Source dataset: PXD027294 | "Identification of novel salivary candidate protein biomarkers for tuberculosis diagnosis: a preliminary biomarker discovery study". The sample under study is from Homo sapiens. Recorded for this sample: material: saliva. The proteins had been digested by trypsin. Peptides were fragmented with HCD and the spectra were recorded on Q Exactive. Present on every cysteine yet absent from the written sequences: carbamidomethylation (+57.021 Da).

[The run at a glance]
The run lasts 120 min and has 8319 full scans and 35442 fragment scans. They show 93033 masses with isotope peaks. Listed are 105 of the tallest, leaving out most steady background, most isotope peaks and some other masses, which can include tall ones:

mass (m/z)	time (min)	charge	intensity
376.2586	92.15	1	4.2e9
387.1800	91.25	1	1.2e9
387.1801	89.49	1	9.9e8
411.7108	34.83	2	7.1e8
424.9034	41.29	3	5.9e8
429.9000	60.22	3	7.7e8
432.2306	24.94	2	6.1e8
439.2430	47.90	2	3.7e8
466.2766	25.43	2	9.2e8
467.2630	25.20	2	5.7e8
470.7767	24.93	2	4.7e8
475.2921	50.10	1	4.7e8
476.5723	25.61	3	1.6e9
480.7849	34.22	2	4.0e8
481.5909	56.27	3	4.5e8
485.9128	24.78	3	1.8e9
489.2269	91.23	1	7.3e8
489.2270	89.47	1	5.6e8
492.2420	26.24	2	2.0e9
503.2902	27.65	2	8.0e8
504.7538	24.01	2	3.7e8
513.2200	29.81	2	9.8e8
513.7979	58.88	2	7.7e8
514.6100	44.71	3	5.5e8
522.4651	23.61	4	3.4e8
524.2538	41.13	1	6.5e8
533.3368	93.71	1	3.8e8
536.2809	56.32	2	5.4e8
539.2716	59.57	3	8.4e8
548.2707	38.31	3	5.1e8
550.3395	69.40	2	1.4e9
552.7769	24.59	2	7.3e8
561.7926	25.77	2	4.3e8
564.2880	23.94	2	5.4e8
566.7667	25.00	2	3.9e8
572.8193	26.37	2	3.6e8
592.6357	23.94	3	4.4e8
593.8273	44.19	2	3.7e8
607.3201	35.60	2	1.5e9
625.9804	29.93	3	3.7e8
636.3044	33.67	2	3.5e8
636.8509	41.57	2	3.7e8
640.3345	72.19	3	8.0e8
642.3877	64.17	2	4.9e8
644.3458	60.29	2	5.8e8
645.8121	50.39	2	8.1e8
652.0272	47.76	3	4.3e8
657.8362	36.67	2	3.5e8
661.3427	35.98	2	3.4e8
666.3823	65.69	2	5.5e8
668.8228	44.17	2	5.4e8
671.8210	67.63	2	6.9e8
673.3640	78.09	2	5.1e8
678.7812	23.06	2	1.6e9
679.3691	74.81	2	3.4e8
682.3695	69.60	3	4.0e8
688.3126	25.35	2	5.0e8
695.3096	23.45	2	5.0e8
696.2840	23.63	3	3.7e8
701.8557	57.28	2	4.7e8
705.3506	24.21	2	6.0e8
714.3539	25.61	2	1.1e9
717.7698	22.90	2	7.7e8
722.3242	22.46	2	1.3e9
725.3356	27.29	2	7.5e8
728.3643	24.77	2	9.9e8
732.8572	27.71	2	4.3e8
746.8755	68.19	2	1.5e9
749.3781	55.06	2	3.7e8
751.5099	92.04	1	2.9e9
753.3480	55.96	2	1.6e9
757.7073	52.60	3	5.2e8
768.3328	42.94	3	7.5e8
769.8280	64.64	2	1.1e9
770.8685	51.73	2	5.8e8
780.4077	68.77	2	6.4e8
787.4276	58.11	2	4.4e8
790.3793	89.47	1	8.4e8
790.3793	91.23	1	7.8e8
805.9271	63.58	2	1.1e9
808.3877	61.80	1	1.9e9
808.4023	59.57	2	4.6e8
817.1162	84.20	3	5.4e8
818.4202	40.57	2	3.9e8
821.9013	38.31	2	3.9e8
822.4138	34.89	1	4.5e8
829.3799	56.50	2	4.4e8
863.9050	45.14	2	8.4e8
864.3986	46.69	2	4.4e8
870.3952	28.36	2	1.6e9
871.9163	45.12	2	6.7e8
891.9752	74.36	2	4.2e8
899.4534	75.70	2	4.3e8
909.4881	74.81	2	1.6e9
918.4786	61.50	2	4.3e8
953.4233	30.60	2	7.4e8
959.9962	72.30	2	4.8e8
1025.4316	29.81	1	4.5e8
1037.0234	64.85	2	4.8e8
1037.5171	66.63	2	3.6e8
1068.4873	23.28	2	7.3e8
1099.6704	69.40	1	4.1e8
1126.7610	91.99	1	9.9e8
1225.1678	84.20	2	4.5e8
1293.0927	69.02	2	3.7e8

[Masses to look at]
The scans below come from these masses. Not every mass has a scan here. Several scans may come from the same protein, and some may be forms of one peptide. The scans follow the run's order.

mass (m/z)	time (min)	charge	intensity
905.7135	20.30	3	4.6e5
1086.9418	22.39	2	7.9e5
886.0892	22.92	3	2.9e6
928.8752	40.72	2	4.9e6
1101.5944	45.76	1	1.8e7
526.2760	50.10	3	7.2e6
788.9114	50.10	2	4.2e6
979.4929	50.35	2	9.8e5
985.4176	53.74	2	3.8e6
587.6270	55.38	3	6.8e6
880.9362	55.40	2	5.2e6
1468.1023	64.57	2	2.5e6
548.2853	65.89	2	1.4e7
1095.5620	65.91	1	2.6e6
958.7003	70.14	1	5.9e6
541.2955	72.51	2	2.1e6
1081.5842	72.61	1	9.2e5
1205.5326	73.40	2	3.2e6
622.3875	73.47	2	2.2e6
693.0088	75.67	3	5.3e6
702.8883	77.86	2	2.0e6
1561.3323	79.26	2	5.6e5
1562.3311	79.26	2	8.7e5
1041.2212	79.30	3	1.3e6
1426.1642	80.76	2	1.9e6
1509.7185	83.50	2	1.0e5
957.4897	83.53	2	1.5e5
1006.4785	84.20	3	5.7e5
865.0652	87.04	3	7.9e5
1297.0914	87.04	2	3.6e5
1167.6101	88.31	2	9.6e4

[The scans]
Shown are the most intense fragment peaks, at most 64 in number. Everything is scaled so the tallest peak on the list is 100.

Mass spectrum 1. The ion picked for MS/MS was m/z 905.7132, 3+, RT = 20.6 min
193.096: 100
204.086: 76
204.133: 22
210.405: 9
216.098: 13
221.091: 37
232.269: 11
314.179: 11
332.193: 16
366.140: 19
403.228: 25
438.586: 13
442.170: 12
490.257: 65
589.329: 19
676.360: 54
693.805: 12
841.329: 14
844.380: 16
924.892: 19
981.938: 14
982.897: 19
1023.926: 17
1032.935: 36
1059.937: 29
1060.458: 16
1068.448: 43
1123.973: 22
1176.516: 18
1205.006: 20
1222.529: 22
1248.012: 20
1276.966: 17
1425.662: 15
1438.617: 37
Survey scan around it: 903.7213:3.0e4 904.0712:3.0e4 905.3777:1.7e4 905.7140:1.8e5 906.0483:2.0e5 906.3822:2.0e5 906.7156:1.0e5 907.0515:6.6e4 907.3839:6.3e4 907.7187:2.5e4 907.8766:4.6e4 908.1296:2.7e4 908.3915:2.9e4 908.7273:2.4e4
Possible identities: not identified

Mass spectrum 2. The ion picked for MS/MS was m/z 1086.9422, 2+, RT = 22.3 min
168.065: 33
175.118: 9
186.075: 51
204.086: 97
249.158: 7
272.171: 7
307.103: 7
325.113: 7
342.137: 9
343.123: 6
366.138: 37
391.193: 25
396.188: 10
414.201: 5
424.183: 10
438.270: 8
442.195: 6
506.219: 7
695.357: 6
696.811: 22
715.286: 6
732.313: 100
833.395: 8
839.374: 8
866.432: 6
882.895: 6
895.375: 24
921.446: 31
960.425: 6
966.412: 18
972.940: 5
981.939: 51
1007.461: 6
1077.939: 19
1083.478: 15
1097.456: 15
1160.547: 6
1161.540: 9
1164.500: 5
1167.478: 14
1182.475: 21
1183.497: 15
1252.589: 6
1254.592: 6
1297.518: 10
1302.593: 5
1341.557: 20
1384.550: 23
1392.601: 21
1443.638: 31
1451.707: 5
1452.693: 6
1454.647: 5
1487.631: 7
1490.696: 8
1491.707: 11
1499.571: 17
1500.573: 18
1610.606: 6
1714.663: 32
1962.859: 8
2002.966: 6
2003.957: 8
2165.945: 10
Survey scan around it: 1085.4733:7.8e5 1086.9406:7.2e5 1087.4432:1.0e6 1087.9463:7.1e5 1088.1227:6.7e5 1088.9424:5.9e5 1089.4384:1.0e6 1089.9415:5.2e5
Possible identities:
1. QGSSVSQDSDSEAYPEDSER (confidence 99%)
Protein: Filaggrin (FLG, P20930), a common contaminant
Identified fragments:
m/z 175.12: y1
m/z 391.19: y3
m/z 506.22: y4
m/z 732.31: y6
m/z 895.38: y7
m/z 966.41: y8
m/z 1297.52: y11
m/z 1384.55: y12
m/z 1499.57: y13
m/z 1714.66: y15
m/z 715.29: y6-NH3
m/z 1610.61: y14-NH3
m/z 342.14: b4-H2O
m/z 343.12: b4-NH3
m/z 442.20: b5-NH3
m/z 1077.94: prec-H2O++
m/z 1500.57: y13 M+1

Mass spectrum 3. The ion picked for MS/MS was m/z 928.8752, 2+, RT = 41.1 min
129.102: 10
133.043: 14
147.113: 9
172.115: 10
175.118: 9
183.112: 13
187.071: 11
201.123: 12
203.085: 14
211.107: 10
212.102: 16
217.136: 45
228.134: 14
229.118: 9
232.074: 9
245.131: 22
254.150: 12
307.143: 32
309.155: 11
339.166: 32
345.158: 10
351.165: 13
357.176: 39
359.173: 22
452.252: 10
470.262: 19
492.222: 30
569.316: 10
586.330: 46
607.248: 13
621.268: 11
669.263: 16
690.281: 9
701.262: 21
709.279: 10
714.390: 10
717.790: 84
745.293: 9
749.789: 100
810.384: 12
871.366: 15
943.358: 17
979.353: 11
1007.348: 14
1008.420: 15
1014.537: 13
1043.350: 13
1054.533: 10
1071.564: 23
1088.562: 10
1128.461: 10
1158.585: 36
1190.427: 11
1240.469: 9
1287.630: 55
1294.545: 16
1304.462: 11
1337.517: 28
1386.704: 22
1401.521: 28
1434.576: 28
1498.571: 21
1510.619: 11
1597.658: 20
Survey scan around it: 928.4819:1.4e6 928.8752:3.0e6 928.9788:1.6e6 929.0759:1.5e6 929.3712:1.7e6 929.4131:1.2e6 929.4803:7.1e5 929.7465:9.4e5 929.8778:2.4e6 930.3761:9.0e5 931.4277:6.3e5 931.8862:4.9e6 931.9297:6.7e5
Possible identities:
1. MLNPPNFCEM[Oxidation]DGQCK (confidence 99%)
Protein: Antileukoproteinase (SLPI, P03973)
Identified fragments:
m/z 147.11: y1
m/z 307.14: y2
m/z 492.22: y4
m/z 607.25: y5
m/z 1043.35: y8
m/z 1190.43: y9
m/z 1304.46: y10
m/z 1401.52: y11
m/z 701.26: y11++
m/z 1498.57: y12
m/z 749.79: y12++
m/z 245.13: b2
m/z 359.17: b3
m/z 129.10: y1-H2O
m/z 690.28: y6-CH4SO
m/z 979.35: y8-CH4SO
m/z 1240.47: y10-CH4SO
m/z 1337.52: y11-CH4SO
m/z 669.26: y11-CH4SO++
m/z 1434.58: y12-CH4SO
m/z 717.79: y12-CH4SO++
m/z 217.14: a2
m/z 309.16: int(NPP)
m/z 745.29: int(PPNFCE)
m/z 133.04: immonium C(cam)

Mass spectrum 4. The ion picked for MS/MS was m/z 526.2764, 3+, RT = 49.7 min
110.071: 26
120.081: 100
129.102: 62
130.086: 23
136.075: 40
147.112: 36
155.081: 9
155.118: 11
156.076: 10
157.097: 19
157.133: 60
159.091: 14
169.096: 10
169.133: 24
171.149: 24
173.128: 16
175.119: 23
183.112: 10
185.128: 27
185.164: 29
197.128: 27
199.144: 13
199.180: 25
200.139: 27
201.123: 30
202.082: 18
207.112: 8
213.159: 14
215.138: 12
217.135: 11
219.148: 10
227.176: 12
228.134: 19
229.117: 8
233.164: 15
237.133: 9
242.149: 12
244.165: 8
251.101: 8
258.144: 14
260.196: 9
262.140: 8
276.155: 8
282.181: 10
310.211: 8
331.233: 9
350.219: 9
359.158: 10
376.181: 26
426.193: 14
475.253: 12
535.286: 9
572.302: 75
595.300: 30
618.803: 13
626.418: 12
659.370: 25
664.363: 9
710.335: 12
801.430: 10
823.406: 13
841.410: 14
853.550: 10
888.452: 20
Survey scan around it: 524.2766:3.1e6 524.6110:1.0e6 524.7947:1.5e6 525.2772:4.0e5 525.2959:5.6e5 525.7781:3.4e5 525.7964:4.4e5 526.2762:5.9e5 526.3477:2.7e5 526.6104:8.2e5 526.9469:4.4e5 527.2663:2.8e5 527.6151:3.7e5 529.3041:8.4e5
Possible identities:
1. ALGVSNFSHFQIEK (confidence 99%)
Protein: Aldo-keto reductase family 1 member B10 (AKR1B10, O60218)
Identified fragments:
m/z 147.11: y1
m/z 276.16: y2
m/z 664.36: y5
m/z 801.43: y6
m/z 888.45: y7
m/z 618.80: y10++
m/z 185.13: b2
m/z 242.15: b3
m/z 129.10: y1-H2O
m/z 130.09: y1-NH3
m/z 258.14: y2-H2O
m/z 157.13: a2
m/z 110.07: immonium H
m/z 120.08: immonium F

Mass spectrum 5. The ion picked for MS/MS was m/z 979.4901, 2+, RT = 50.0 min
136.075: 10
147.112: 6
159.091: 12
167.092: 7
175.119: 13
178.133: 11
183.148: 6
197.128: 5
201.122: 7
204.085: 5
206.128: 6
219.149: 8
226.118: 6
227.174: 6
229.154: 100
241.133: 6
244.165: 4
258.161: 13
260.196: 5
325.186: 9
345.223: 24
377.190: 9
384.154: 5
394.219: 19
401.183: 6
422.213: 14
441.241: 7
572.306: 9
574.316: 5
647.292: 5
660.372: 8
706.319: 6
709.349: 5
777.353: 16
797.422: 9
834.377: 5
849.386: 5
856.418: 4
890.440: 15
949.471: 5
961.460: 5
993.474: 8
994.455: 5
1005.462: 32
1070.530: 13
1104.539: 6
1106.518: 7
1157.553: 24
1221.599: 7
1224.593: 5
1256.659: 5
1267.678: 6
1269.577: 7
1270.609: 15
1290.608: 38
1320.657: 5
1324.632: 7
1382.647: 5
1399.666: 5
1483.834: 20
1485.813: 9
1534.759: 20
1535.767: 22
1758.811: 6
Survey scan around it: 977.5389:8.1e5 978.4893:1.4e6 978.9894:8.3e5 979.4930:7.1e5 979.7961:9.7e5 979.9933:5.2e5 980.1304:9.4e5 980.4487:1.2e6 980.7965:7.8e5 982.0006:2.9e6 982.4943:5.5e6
Possible identities:
1. LNGHPITEDEYLENALK picked at isotope +2 (confidence 90%)
Protein: Guanylate-binding protein 6 (GBP6, Q6ZN66)
Identified fragments:
m/z 147.11: y1
m/z 260.20: y2
m/z 574.32: y5
m/z 1324.63: y11
m/z 1534.76: y13
m/z 422.21: b4
m/z 1106.52: b10
m/z 1269.58: b11
m/z 1382.65: b12
m/z 856.42: y15-NH3++
m/z 394.22: a4
m/z 136.08: immonium Y
m/z 1535.77: y13 M+1

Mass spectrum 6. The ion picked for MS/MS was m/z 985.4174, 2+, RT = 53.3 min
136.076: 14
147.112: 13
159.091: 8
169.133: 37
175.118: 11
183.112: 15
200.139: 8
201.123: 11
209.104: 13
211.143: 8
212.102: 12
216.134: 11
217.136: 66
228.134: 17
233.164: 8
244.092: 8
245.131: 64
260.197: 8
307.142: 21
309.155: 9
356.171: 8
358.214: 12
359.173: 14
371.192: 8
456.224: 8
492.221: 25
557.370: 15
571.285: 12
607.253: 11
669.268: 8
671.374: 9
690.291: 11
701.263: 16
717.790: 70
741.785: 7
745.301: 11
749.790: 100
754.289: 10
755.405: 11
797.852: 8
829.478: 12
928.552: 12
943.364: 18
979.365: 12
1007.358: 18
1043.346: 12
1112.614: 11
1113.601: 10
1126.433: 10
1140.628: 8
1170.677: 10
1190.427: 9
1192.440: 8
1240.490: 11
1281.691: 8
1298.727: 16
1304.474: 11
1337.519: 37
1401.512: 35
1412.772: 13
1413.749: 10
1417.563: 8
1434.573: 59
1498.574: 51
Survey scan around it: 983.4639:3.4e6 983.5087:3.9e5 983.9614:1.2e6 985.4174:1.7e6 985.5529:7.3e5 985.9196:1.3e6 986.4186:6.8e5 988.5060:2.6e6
Relative to scan 3, this peptide measures about 113.08 Da heavier. Recurring here: scan 3's y5, y8, y9, y10, y11, y11++, y12 and y12++. Moved by the same mass: that scan's b2 to 358.21 (b3 here).
Possible identities:
1. LMLNPPNFCEM[Oxidation]DGQCK (confidence 99%)
Protein: Antileukoproteinase (SLPI, P03973)
Identified fragments:
m/z 147.11: y1
m/z 307.14: y2
m/z 492.22: y4
m/z 607.25: y5
m/z 754.29: y6
m/z 1043.35: y8
m/z 1190.43: y9
m/z 1304.47: y10
m/z 1401.51: y11
m/z 701.26: y11++
m/z 1498.57: y12
m/z 749.79: y12++
m/z 245.13: b2
m/z 358.21: b3
m/z 1126.43: y9-CH4SO
m/z 1337.52: y11-CH4SO
m/z 669.27: y11-CH4SO++
m/z 1434.57: y12-CH4SO
m/z 717.79: y12-CH4SO++
m/z 217.14: a2
m/z 309.16: int(NPP)
m/z 359.17: int(MLN)
m/z 456.22: int(MLNP)

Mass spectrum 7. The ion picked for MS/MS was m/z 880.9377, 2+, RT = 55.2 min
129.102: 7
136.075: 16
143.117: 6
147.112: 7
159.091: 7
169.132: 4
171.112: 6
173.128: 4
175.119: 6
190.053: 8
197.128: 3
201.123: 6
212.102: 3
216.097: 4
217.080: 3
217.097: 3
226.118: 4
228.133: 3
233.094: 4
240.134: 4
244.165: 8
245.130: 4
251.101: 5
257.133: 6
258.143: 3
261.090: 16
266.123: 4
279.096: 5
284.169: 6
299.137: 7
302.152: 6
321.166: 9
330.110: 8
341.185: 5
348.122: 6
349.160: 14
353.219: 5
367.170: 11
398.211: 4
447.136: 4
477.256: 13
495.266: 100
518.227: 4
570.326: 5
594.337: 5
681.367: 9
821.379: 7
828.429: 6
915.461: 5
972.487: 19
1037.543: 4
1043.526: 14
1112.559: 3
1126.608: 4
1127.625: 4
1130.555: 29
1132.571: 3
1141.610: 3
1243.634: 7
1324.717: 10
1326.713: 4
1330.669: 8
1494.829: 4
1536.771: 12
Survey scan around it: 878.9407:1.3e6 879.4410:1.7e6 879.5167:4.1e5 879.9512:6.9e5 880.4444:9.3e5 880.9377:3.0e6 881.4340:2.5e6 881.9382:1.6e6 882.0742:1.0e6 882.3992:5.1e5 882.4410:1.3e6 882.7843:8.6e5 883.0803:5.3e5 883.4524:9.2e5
Possible identities:
1. GLMESISAGSFSVPGGHK (confidence 99%)
Protein: Guanylate-binding protein 6 (GBP6, Q6ZN66)
Identified fragments:
m/z 147.11: y1
m/z 284.17: y2
m/z 398.21: y4
m/z 495.27: y5
m/z 594.34: y6
m/z 681.37: y7
m/z 828.43: y8
m/z 915.46: y9
m/z 972.49: y10
m/z 1043.53: y11
m/z 1130.56: y12
m/z 1243.63: y13
m/z 1330.67: y14
m/z 171.11: b2
m/z 302.15: b3
m/z 518.23: b5
m/z 129.10: y1-H2O
m/z 143.12: a2
m/z 169.13: int(VP-CO)
m/z 173.13: int(SI-CO)
m/z 197.13: int(VP)
m/z 201.12: int(SI)
m/z 212.10: int(PGG)
m/z 216.10: int(SAG)
m/z 217.08: int(ES)
m/z 233.09: int(ME-CO)
m/z 245.13: int(LM)
m/z 261.09: int(ME)
m/z 330.11: int(MES-H2O)
m/z 348.12: int(MES)
m/z 349.16: int(PGGH)

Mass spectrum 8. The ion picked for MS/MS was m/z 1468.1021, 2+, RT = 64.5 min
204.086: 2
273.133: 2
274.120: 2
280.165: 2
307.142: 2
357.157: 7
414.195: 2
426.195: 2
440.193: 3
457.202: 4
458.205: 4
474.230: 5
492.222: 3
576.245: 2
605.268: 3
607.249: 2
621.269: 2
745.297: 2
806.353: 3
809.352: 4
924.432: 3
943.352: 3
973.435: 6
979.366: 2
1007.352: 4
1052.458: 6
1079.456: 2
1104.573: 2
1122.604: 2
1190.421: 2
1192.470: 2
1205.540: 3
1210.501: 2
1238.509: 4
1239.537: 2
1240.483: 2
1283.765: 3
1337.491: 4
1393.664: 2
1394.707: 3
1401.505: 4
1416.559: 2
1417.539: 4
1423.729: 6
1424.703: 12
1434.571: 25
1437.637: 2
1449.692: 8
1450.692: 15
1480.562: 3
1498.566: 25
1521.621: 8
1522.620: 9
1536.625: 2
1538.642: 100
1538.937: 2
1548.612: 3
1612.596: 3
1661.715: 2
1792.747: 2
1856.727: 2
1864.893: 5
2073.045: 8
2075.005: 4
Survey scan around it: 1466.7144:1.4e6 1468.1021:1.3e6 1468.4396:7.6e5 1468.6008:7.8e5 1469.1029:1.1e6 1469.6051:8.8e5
Relative to scan 6, this peptide measures about 965.37 Da heavier. The peaks in common include scan 6's y2, y4, y5, y9, y11 and y12. Moved by the same mass: that scan's b2 to 1210.50 (b10 here).
Possible identities:
1. CPVTYGQCLMLNPPNFCEM[Oxidation]DGQCK (confidence 99%)
Protein: Antileukoproteinase (SLPI, P03973)
Identified fragments:
m/z 307.14: y2
m/z 492.22: y4
m/z 607.25: y5
m/z 1190.42: y9
m/z 1401.51: y11
m/z 1498.57: y12
m/z 1612.60: y13
m/z 1856.73: y15
m/z 357.16: b3
m/z 458.21: b4
m/z 621.27: b5
m/z 806.35: b7
m/z 1079.46: b9
m/z 1210.50: b10
m/z 1437.64: b12
m/z 1434.57: y12-CH4SO
m/z 1480.56: y12-H2O
m/z 1548.61: y13-CH4SO
m/z 1792.75: y15-CH4SO
m/z 440.19: b4-H2O
m/z 1192.47: b10-H2O

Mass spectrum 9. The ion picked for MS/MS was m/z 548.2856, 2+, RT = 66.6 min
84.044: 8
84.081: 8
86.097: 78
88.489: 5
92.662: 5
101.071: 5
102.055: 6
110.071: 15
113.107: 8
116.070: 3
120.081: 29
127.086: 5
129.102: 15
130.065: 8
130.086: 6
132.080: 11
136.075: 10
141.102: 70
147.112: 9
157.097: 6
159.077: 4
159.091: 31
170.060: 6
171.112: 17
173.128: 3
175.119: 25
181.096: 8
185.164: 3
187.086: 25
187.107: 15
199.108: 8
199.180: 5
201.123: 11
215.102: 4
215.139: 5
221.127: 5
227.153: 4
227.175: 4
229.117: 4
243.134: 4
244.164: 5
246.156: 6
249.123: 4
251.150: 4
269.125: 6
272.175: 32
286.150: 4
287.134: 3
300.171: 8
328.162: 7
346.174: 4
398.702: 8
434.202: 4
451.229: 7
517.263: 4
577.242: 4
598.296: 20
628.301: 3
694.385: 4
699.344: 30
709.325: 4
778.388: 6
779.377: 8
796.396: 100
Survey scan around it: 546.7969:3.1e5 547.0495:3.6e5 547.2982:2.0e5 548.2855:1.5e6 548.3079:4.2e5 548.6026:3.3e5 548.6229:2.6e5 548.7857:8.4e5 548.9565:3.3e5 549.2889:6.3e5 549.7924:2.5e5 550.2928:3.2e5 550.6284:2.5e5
Possible identities:
1. LWPTFFER (confidence 98%)
Protein: Aldo-keto reductase family 1 member B10 (AKR1B10, O60218)
Identified fragments:
m/z 175.12: y1
m/z 451.23: y3
m/z 598.30: y4
m/z 699.34: y5
m/z 796.40: y6
m/z 398.70: y6++
m/z 300.17: b2
m/z 286.15: y2-H2O
m/z 287.13: y2-NH3
m/z 434.20: y3-NH3
m/z 778.39: y6-H2O
m/z 779.38: y6-NH3
m/z 272.18: a2
m/z 171.11: int(PT-CO)
m/z 181.10: int(PT-H2O)
m/z 199.11: int(PT)
m/z 221.13: int(TF-CO)
m/z 249.12: int(TF)
m/z 328.16: int(PTF-H2O)
m/z 346.17: int(PTF)
m/z 84.04: immonium E-H2O
m/z 86.10: immonium L/I
m/z 102.06: immonium E
m/z 120.08: immonium F
m/z 159.09: immonium W

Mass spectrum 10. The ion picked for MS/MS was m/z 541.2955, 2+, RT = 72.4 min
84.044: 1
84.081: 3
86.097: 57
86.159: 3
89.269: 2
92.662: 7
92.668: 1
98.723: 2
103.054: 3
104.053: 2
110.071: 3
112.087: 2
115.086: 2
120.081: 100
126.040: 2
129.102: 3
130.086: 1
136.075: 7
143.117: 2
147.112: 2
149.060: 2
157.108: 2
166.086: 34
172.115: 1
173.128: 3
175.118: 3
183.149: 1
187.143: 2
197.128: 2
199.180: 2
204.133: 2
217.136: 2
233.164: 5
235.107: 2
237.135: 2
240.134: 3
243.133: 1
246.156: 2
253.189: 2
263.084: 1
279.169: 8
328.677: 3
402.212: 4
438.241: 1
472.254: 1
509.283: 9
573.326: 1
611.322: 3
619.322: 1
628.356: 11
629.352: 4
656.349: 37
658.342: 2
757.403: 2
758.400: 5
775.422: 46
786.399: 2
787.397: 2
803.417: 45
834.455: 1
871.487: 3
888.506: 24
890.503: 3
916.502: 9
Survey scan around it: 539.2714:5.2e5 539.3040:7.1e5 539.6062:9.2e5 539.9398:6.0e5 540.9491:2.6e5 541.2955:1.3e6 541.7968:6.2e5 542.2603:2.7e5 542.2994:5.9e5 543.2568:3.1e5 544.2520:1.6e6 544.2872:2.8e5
Possible identities:
1. RPPSAFFLF (confidence 95%)
Protein: High mobility group protein B2 (HMGB2, P26583) (or a close relative)
Identified fragments:
m/z 166.09: y1
m/z 279.17: y2
m/z 438.24: b4
m/z 509.28: b5
m/z 656.35: b6
m/z 328.68: b6++
m/z 803.42: b7
m/z 402.21: b7++
m/z 916.50: b8
m/z 237.14: b2-NH3
m/z 628.36: a6
m/z 775.42: a7
m/z 888.51: a8
m/z 86.10: immonium L/I
m/z 112.09: immonium R-NH3
m/z 120.08: immonium F

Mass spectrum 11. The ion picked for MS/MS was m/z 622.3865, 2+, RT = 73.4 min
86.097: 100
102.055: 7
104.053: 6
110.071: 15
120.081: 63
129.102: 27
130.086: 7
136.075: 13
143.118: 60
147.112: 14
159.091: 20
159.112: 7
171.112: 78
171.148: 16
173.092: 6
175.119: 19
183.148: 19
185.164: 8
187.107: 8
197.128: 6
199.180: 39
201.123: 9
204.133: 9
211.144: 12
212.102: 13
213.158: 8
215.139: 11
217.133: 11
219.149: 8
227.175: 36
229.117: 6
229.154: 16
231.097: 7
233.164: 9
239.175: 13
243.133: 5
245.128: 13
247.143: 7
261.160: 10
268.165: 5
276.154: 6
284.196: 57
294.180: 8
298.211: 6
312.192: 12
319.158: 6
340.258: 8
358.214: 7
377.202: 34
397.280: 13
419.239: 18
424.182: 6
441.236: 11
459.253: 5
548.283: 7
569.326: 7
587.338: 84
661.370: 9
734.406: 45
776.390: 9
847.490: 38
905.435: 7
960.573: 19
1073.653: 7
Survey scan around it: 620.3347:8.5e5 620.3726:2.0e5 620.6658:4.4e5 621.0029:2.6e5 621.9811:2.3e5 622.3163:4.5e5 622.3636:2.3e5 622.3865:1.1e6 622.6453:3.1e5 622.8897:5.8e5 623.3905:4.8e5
Possible identities:
1. AVLLLFPITEK (confidence 99%)
Protein: Ubiquitin carboxyl-terminal hydrolase isozyme L3 (UCHL3, P15374)
Identified fragments:
m/z 147.11: y1
m/z 276.15: y2
m/z 377.20: y3
m/z 587.34: y5
m/z 734.41: y6
m/z 847.49: y7
m/z 960.57: y8
m/z 1073.65: y9
m/z 171.11: b2
m/z 284.20: b3
m/z 397.28: b4
m/z 129.10: y1-H2O
m/z 130.09: y1-NH3
m/z 569.33: y5-H2O
m/z 143.12: a2
m/z 183.15: int(PI-CO)
m/z 185.16: int(VL-CO)
m/z 197.13: int(IT-H2O)
m/z 199.18: int(LL-CO)
m/z 211.14: int(PI)
m/z 213.16: int(VL)
m/z 215.14: int(IT)
m/z 217.13: int(FP-CO)
m/z 227.18: int(LL)
m/z 231.10: int(TE)
m/z 233.16: int(LF-CO)
m/z 245.13: int(FP)
m/z 261.16: int(LF)
m/z 294.18: int(PIT-H2O)
m/z 312.19: int(PIT)
m/z 340.26: int(LLL)
m/z 358.21: int(LFP)
m/z 441.24: int(PITE)
m/z 86.10: immonium L/I
m/z 102.06: immonium E
m/z 120.08: immonium F

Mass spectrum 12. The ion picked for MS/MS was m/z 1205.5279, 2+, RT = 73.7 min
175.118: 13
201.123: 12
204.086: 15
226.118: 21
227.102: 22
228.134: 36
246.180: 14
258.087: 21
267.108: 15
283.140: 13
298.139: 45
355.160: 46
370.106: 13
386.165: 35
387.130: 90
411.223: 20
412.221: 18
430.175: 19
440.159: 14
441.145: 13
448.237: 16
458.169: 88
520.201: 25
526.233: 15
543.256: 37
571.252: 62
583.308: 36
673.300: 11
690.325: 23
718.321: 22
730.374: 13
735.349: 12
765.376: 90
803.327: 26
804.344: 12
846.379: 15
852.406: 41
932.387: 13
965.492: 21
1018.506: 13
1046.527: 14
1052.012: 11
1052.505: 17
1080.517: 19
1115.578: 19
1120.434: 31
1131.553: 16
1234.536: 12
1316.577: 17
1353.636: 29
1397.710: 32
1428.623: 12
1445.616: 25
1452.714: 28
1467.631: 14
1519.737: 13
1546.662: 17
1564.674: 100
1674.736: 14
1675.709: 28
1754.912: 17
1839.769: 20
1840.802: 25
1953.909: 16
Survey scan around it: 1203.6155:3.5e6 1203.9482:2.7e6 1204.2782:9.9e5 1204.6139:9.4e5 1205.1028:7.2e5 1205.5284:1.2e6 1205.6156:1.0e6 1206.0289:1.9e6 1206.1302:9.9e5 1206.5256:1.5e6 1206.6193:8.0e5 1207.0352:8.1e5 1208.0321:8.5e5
Possible identities:
1. CPEALFQPSFLGMESCGIHET (confidence 99%)
Protein: Actin, cytoplasmic 2 (ACTG1, P63261) (or a close relative)
Identified fragments:
m/z 386.17: y3
m/z 803.33: y7
m/z 932.39: y8
m/z 1120.43: y10
m/z 1467.63: y13
m/z 1564.67: y14
m/z 1839.77: y16
m/z 258.09: b2
m/z 387.13: b3
m/z 458.17: b4
m/z 571.25: b5
m/z 718.32: b6
m/z 846.38: b7
m/z 1546.66: y14-H2O
m/z 1674.74: y15-H2O
m/z 1675.71: y15-NH3
m/z 440.16: b4-H2O
m/z 430.18: a4
m/z 543.26: a5
m/z 690.33: a6
m/z 298.14: int(PEA)
m/z 411.22: int(PEAL)

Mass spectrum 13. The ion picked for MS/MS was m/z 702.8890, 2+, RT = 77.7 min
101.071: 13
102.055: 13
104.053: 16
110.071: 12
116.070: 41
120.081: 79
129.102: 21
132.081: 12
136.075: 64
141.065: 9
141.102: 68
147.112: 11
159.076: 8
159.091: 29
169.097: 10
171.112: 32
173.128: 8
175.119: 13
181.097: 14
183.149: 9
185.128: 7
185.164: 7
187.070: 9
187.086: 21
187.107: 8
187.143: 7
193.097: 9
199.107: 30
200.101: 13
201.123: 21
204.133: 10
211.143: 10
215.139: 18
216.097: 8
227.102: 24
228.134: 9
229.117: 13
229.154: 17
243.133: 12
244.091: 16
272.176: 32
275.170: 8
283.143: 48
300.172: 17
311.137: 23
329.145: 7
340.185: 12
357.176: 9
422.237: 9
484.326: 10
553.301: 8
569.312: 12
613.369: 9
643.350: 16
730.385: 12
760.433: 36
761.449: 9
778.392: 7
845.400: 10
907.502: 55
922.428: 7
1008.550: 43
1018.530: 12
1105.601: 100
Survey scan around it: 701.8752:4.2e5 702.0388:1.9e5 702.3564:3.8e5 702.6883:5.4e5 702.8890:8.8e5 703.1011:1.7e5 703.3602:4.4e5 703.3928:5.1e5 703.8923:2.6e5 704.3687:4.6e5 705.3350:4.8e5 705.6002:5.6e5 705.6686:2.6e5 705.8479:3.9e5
Against scan 9, this peptide measures about 309.21 Da heavier. Shared peaks include that scan's b2. Shifted by that mass: scan 9's y1 to 484.33 (y4 here), y3 to 760.43 (y6 here), y4 to 907.50 (y7 here), y5 to 1008.55 (y8 here), y6 to 1105.60 (y9 here).
Possible identities:
1. LWPTFFERPLV (confidence 99%)
Protein: Aldo-keto reductase family 1 member B10 (AKR1B10, O60218)
Identified fragments:
m/z 484.33: y4
m/z 613.37: y5
m/z 760.43: y6
m/z 907.50: y7
m/z 1008.55: y8
m/z 1105.60: y9
m/z 553.30: y9++
m/z 300.17: b2
m/z 272.18: a2
m/z 778.39: int(PTFFER)
m/z 102.06: immonium E
m/z 120.08: immonium F
m/z 159.09: immonium W

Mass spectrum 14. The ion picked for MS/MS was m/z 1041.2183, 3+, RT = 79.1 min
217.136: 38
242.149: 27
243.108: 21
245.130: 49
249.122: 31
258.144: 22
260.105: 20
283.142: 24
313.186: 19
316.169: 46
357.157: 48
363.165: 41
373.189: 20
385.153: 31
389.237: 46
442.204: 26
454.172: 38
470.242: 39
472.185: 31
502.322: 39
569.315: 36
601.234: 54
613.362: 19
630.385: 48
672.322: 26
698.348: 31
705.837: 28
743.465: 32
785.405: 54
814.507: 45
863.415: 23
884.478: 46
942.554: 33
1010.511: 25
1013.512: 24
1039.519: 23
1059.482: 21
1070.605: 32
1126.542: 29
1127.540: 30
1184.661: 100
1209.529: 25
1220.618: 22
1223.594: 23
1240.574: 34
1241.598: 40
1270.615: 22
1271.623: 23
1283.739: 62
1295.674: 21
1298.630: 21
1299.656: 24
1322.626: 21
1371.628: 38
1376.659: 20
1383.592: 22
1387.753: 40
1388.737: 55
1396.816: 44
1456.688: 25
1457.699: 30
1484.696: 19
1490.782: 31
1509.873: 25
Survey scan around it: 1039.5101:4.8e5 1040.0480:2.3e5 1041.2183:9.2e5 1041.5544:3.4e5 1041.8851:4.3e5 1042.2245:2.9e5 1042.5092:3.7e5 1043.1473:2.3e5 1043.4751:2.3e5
Possible identities:
1. MLAPVCLVENNNEQLLVNQQAIQILEK (confidence 99%)
Protein: Guanylate-binding protein 6 (GBP6, Q6ZN66)
Identified fragments:
m/z 389.24: y3
m/z 502.32: y4
m/z 630.39: y5
m/z 743.47: y6
m/z 814.51: y7
m/z 942.55: y8
m/z 1070.61: y9
m/z 1184.66: y10
m/z 1283.74: y11
m/z 1396.82: y12
m/z 1509.87: y13
m/z 245.13: b2
m/z 316.17: b3
m/z 672.32: b6
m/z 785.41: b7
m/z 884.48: b8
m/z 1013.51: b9
m/z 1127.54: b10
m/z 1241.60: b11
m/z 1484.70: b13
m/z 258.14: y2-H2O
m/z 613.36: y5-NH3
m/z 1223.59: b11-H2O
m/z 217.14: a2
m/z 1456.69: a13
m/z 242.15: int(QL)
m/z 243.11: int(NQ)
m/z 260.11: int(VC)
m/z 313.19: int(QAI)
m/z 357.16: int(PVC)
m/z 373.19: int(VCL)
m/z 442.20: int(NQQA)
m/z 470.24: int(PVCL)
m/z 698.35: int(PVCLVE)
m/z 1457.70: a13 M+1

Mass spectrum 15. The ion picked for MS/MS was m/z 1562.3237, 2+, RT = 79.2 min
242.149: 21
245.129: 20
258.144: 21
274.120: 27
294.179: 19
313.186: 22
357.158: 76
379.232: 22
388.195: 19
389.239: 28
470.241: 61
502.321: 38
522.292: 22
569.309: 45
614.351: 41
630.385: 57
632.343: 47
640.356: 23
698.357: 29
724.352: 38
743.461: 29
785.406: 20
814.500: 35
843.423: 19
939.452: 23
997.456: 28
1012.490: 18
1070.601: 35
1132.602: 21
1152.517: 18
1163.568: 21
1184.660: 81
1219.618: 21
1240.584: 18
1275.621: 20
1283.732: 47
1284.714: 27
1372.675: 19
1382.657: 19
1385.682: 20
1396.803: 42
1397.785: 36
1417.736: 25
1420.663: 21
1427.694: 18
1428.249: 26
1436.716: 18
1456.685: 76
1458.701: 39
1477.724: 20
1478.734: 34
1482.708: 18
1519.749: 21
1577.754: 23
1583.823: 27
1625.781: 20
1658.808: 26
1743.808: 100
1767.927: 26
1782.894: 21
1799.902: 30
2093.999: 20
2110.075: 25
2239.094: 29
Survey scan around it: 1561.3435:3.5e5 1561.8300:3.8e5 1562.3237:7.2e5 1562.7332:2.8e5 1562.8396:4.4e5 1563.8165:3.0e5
Possible identities:
1. MLAPVCLVENNNEQLLVNQQAIQILEK picked at isotope +2 (confidence 50%)
2. MLAPVCLVENNN[Deamidated]EQLLVNQQAIQILEK picked at isotope +1 (confidence 15%)
3. MLAPVCLVENN[Deamidated]NEQLLVNQQAIQILEK picked at isotope +1 (confidence 10%)
4. MLAPVCLVEN[Deamidated]NNEQLLVNQQAIQILEK picked at isotope +1 (confidence 10%)
5. something unlisted (confidence 15%)
The 1 Da shift has two readings: isotope or deamidation.
Protein: Guanylate-binding protein 6 (GBP6, Q6ZN66)
Identified fragments (first sequence):
m/z 389.24: y3
m/z 502.32: y4
m/z 630.39: y5
m/z 743.46: y6
m/z 814.50: y7
m/z 1070.60: y9
m/z 1184.66: y10
m/z 1283.73: y11
m/z 1396.80: y12
m/z 245.13: b2
m/z 785.41: b7
m/z 258.14: y2-H2O
m/z 313.19: int(QAI)
m/z 357.16: int(PVC)
m/z 470.24: int(PVCL)
m/z 569.31: int(PVCLV)
m/z 698.36: int(PVCLVE)

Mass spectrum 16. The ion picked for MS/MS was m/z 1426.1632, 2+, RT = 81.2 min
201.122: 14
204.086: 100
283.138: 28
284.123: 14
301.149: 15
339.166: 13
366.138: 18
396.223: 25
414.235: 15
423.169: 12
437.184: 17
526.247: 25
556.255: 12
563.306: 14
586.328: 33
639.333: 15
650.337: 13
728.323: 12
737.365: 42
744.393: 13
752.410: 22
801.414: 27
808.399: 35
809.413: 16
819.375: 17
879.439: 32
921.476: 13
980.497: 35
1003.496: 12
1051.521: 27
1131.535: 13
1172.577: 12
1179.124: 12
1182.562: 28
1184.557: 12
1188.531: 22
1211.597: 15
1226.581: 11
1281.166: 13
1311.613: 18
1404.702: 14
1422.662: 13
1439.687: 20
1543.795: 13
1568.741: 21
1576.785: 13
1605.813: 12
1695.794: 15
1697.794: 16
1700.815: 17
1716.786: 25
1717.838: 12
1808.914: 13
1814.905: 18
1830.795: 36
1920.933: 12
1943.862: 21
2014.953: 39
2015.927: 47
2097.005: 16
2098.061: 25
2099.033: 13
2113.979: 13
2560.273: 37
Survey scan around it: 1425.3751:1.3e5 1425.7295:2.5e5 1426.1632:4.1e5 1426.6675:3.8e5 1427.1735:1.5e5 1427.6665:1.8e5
Possible identities: no reliable match

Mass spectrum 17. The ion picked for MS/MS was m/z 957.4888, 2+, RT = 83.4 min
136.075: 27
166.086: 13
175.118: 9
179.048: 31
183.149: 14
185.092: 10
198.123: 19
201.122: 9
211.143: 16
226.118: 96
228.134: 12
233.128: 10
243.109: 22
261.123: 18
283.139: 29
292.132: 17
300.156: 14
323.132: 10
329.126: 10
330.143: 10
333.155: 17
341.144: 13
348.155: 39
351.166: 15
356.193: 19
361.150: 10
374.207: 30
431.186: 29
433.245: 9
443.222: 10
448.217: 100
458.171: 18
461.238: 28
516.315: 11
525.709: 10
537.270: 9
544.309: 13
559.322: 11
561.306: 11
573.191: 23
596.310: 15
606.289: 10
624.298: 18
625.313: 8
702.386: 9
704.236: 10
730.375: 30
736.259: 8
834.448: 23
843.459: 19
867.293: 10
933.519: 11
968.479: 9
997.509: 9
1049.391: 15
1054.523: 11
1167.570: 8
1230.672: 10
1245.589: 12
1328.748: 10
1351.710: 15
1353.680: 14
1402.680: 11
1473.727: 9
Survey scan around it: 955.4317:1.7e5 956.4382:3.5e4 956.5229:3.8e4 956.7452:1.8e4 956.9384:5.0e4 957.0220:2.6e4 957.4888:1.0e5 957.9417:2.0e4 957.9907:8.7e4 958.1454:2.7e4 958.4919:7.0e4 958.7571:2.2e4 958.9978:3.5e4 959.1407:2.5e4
Possible identities:
1. SPYLYPLYGLGELPQGF (confidence 99%)
Protein: Rab GDP dissociation inhibitor beta (GDI2, P50395) (or a close relative)
Identified fragments:
m/z 166.09: y1
m/z 351.17: y3
m/z 448.22: y4
m/z 561.31: y5
m/z 185.09: b2
m/z 348.16: b3
m/z 461.24: b4
m/z 624.30: b5
m/z 834.45: b7
m/z 997.51: b8
m/z 1054.52: b9
m/z 1353.68: b12
m/z 333.16: y3-H2O
m/z 431.19: y4-NH3
m/z 330.14: b3-H2O
m/z 443.22: b4-H2O
m/z 606.29: b5-H2O
m/z 433.25: a4
m/z 596.31: a5
m/z 228.13: int(GLG)
m/z 283.14: int(PQG)
m/z 300.16: int(LGE)
m/z 374.21: int(PYL)
m/z 537.27: int(PYLY)
m/z 544.31: int(PLYGL)
m/z 136.08: immonium Y

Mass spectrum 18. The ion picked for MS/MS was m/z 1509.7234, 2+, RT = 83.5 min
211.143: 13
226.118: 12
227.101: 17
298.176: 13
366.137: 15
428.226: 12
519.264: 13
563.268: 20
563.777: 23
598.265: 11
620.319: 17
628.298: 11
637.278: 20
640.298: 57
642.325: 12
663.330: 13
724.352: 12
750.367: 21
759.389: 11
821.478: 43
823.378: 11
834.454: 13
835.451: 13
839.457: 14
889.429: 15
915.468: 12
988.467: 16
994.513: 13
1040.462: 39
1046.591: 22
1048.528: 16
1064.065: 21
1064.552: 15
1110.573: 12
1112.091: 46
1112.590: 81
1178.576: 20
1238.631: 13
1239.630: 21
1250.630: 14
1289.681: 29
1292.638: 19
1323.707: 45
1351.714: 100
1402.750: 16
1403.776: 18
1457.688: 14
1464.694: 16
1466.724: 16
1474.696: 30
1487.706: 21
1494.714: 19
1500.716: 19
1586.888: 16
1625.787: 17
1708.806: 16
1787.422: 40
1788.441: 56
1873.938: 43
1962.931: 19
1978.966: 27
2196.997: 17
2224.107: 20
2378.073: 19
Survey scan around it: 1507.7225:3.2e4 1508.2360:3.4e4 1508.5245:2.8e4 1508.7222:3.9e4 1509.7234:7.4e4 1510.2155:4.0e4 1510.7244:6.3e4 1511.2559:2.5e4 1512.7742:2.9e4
Possible identities:
1. SSPRPDGVEDSTEFVSFFPDFLWTVR picked at isotope +1 (confidence 55%)
2. something unlisted (confidence 45%)
Protein: Guanylate-binding protein 6 (GBP6, Q6ZN66), if the peptide is right
Identified fragments:
m/z 821.48: y6
m/z 428.23: b4
m/z 640.30: b6
m/z 1040.46: b10
m/z 2197.00: b20
m/z 1873.94: y15-NH3
m/z 1500.72: prec-NH3++

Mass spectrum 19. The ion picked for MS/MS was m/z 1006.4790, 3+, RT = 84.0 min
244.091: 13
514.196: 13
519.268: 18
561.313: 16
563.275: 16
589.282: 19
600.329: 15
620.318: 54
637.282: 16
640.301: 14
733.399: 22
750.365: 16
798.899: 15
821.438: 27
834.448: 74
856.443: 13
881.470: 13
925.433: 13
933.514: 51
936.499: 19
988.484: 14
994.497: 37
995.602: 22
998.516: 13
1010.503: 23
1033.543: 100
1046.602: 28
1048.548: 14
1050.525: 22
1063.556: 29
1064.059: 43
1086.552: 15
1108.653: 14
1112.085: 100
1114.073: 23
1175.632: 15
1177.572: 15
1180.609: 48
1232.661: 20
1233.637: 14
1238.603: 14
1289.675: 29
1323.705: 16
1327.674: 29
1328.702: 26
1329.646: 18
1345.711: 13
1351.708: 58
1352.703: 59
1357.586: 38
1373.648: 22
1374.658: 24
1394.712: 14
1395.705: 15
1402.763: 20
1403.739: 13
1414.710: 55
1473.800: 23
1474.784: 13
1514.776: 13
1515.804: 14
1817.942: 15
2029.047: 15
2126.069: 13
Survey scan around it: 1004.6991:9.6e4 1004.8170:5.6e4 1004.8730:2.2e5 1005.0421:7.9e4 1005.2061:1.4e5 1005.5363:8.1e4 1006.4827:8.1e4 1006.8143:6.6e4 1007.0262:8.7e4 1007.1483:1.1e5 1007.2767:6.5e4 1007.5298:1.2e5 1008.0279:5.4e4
Possible identities:
1. SSPRPDGVEDSTEFVSFFPDFLWTVR (confidence 90%)
Protein: Guanylate-binding protein 6 (GBP6, Q6ZN66)
Identified fragments:
m/z 561.31: y4
m/z 936.50: y7
m/z 1033.54: y8
m/z 1180.61: y9
m/z 1327.67: y10
m/z 1414.71: y11
m/z 1373.65: y23++
m/z 640.30: b6
m/z 925.43: b9
m/z 1357.59: b13

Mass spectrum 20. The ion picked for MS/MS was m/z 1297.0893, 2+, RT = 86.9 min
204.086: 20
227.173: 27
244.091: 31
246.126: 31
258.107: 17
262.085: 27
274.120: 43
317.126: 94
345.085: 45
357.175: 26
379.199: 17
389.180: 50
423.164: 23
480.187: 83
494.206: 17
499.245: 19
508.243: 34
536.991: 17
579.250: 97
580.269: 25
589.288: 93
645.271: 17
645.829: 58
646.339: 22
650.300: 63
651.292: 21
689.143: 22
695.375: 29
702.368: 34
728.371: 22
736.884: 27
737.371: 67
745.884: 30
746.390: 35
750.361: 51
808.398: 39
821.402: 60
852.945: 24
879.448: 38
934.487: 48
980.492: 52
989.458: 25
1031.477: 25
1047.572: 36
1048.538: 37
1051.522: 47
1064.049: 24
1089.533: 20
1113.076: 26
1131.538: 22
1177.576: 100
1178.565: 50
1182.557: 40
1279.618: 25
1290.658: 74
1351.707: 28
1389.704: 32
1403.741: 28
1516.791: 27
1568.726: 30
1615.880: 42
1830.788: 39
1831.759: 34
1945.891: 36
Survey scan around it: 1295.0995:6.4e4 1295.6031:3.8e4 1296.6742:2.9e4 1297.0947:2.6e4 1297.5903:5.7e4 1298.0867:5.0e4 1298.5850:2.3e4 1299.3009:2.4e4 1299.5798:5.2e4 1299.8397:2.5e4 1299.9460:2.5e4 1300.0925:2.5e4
Possible identities:
1. [Carbamyl]-LCYVALDFEQEMATAASSSSLEK (confidence 90%)
Protein: Actin, cytoplasmic 2 (ACTG1, P63261) (or a close relative)
Identified fragments:
m/z 737.37: y7
m/z 808.40: y8
m/z 879.45: y9
m/z 980.49: y10
m/z 1051.52: y11
m/z 1182.56: y12
m/z 1568.73: y15
m/z 1830.79: y17
m/z 317.13: b2
m/z 480.19: b3
m/z 579.25: b4
m/z 650.30: b5
m/z 423.16: int(CYV)
m/z 494.21: int(CYVA)

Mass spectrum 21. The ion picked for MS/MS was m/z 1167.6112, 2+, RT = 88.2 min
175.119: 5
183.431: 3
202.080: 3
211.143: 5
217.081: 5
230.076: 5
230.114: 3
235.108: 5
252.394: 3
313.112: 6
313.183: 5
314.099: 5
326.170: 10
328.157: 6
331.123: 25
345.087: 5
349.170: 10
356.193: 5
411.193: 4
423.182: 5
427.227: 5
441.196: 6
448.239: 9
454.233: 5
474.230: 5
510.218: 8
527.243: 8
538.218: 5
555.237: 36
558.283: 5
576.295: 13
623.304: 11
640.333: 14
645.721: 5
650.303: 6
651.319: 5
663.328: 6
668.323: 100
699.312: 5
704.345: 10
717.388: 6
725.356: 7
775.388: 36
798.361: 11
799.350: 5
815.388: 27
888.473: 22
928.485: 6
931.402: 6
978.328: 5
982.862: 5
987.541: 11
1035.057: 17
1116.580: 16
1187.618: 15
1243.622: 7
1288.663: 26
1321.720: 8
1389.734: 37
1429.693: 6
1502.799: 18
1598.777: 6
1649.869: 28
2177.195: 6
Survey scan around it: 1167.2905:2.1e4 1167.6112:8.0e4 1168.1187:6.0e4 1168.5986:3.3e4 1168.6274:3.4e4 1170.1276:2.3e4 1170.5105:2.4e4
Possible identities:
1. QITDNIFLTTAEVIAQQVSDK (confidence 99%)
Protein: NADP-dependent malic enzyme (ME1, P48163)
Identified fragments:
m/z 349.17: y3
m/z 448.24: y4
m/z 576.30: y5
m/z 704.35: y6
m/z 775.39: y7
m/z 888.47: y8
m/z 987.54: y9
m/z 1116.58: y10
m/z 1187.62: y11
m/z 1288.66: y12
m/z 1389.73: y13
m/z 1502.80: y14
m/z 1649.87: y15
m/z 558.28: y5-H2O
m/z 326.17: b3-NH3
m/z 441.20: b4-NH3
m/z 555.24: b5-NH3
m/z 668.32: b6-NH3
m/z 815.39: b7-NH3
m/z 928.49: b8-NH3
m/z 1429.69: b13-NH3
m/z 202.08: int(DN-CO)
m/z 217.08: int(TD)
m/z 230.08: int(DN)
m/z 313.11: int(TDN-H2O)
m/z 313.18: int(IAQ)
m/z 328.16: int(AQQ)
m/z 331.12: int(TDN)
m/z 356.19: int(QQV)
m/z 427.23: int(AQQV)

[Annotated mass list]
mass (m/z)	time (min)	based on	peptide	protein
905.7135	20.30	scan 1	unassigned	-
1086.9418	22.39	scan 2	QGSSVSQDSDSEAYPEDSER	FLG, a contaminant
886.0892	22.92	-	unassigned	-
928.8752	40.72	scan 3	MLNPPNFCEM[Oxidation]DGQCK	SLPI
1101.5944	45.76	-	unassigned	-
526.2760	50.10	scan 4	ALGVSNFSHFQIEK	AKR1B10
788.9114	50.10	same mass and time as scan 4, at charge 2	ALGVSNFSHFQIEK	AKR1B10
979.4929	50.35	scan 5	LNGHPITEDEYLENALK picked at isotope +2	GBP6
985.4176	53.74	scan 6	LMLNPPNFCEM[Oxidation]DGQCK	SLPI
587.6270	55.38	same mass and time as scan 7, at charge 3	GLMESISAGSFSVPGGHK	GBP6
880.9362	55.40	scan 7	GLMESISAGSFSVPGGHK	GBP6
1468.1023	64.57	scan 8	CPVTYGQCLMLNPPNFCEM[Oxidation]DGQCK	SLPI
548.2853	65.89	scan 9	LWPTFFER	AKR1B10
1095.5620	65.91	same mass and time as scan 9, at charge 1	LWPTFFER	AKR1B10
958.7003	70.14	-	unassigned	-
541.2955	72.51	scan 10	RPPSAFFLF	HMGB2 (or a close relative)
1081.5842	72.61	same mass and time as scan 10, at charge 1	RPPSAFFLF	HMGB2 (or a close relative)
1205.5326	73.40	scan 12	CPEALFQPSFLGMESCGIHET	ACTG1 (or a close relative)
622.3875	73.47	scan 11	AVLLLFPITEK	UCHL3
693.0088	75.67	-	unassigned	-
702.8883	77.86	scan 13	LWPTFFERPLV	AKR1B10
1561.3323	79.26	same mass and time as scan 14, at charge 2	MLAPVCLVENNNEQLLVNQQAIQILEK	GBP6
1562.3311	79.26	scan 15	MLAPVCLVENNNEQLLVNQQAIQILEK picked at isotope +2 (uncertain)	GBP6
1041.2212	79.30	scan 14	MLAPVCLVENNNEQLLVNQQAIQILEK	GBP6
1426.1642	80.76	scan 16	unassigned	-
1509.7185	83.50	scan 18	SSPRPDGVEDSTEFVSFFPDFLWTVR picked at isotope +1 (uncertain)	GBP6, if the peptide is right
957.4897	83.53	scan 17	SPYLYPLYGLGELPQGF	GDI2 (or a close relative)
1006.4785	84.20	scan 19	SSPRPDGVEDSTEFVSFFPDFLWTVR	GBP6
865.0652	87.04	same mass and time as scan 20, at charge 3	[Carbamyl]-LCYVALDFEQEMATAASSSSLEK	ACTG1 (or a close relative)
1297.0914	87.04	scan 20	[Carbamyl]-LCYVALDFEQEMATAASSSSLEK	ACTG1 (or a close relative)
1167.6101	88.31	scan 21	QITDNIFLTTAEVIAQQVSDK	ME1

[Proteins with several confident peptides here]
- Scans 3, 6 and 8: 3 peptides of Antileukoproteinase (SLPI, P03973). These scans cover residues 89-112 of its 132 residues.
- Scans 4, 9 and 13: 3 peptides of Aldo-keto reductase family 1 member B10 (AKR1B10, O60218). These scans cover residues 79-89 and 156-169 of its 316 residues.
- Scans 5, 7, 14, 15 and 19: 4 peptides of Guanylate-binding protein 6 (GBP6, Q6ZN66). These scans cover residues 7-33, 156-181, 189-205 and 416-433 of its 633 residues. Scan 18 may belong here too.
- Scans 12 and 20: 2 peptides of Actin, cytoplasmic 2 (ACTG1, P63261). These scans cover residues 216-238 and 257-277 of its 375 residues. Each could also come from a close relative.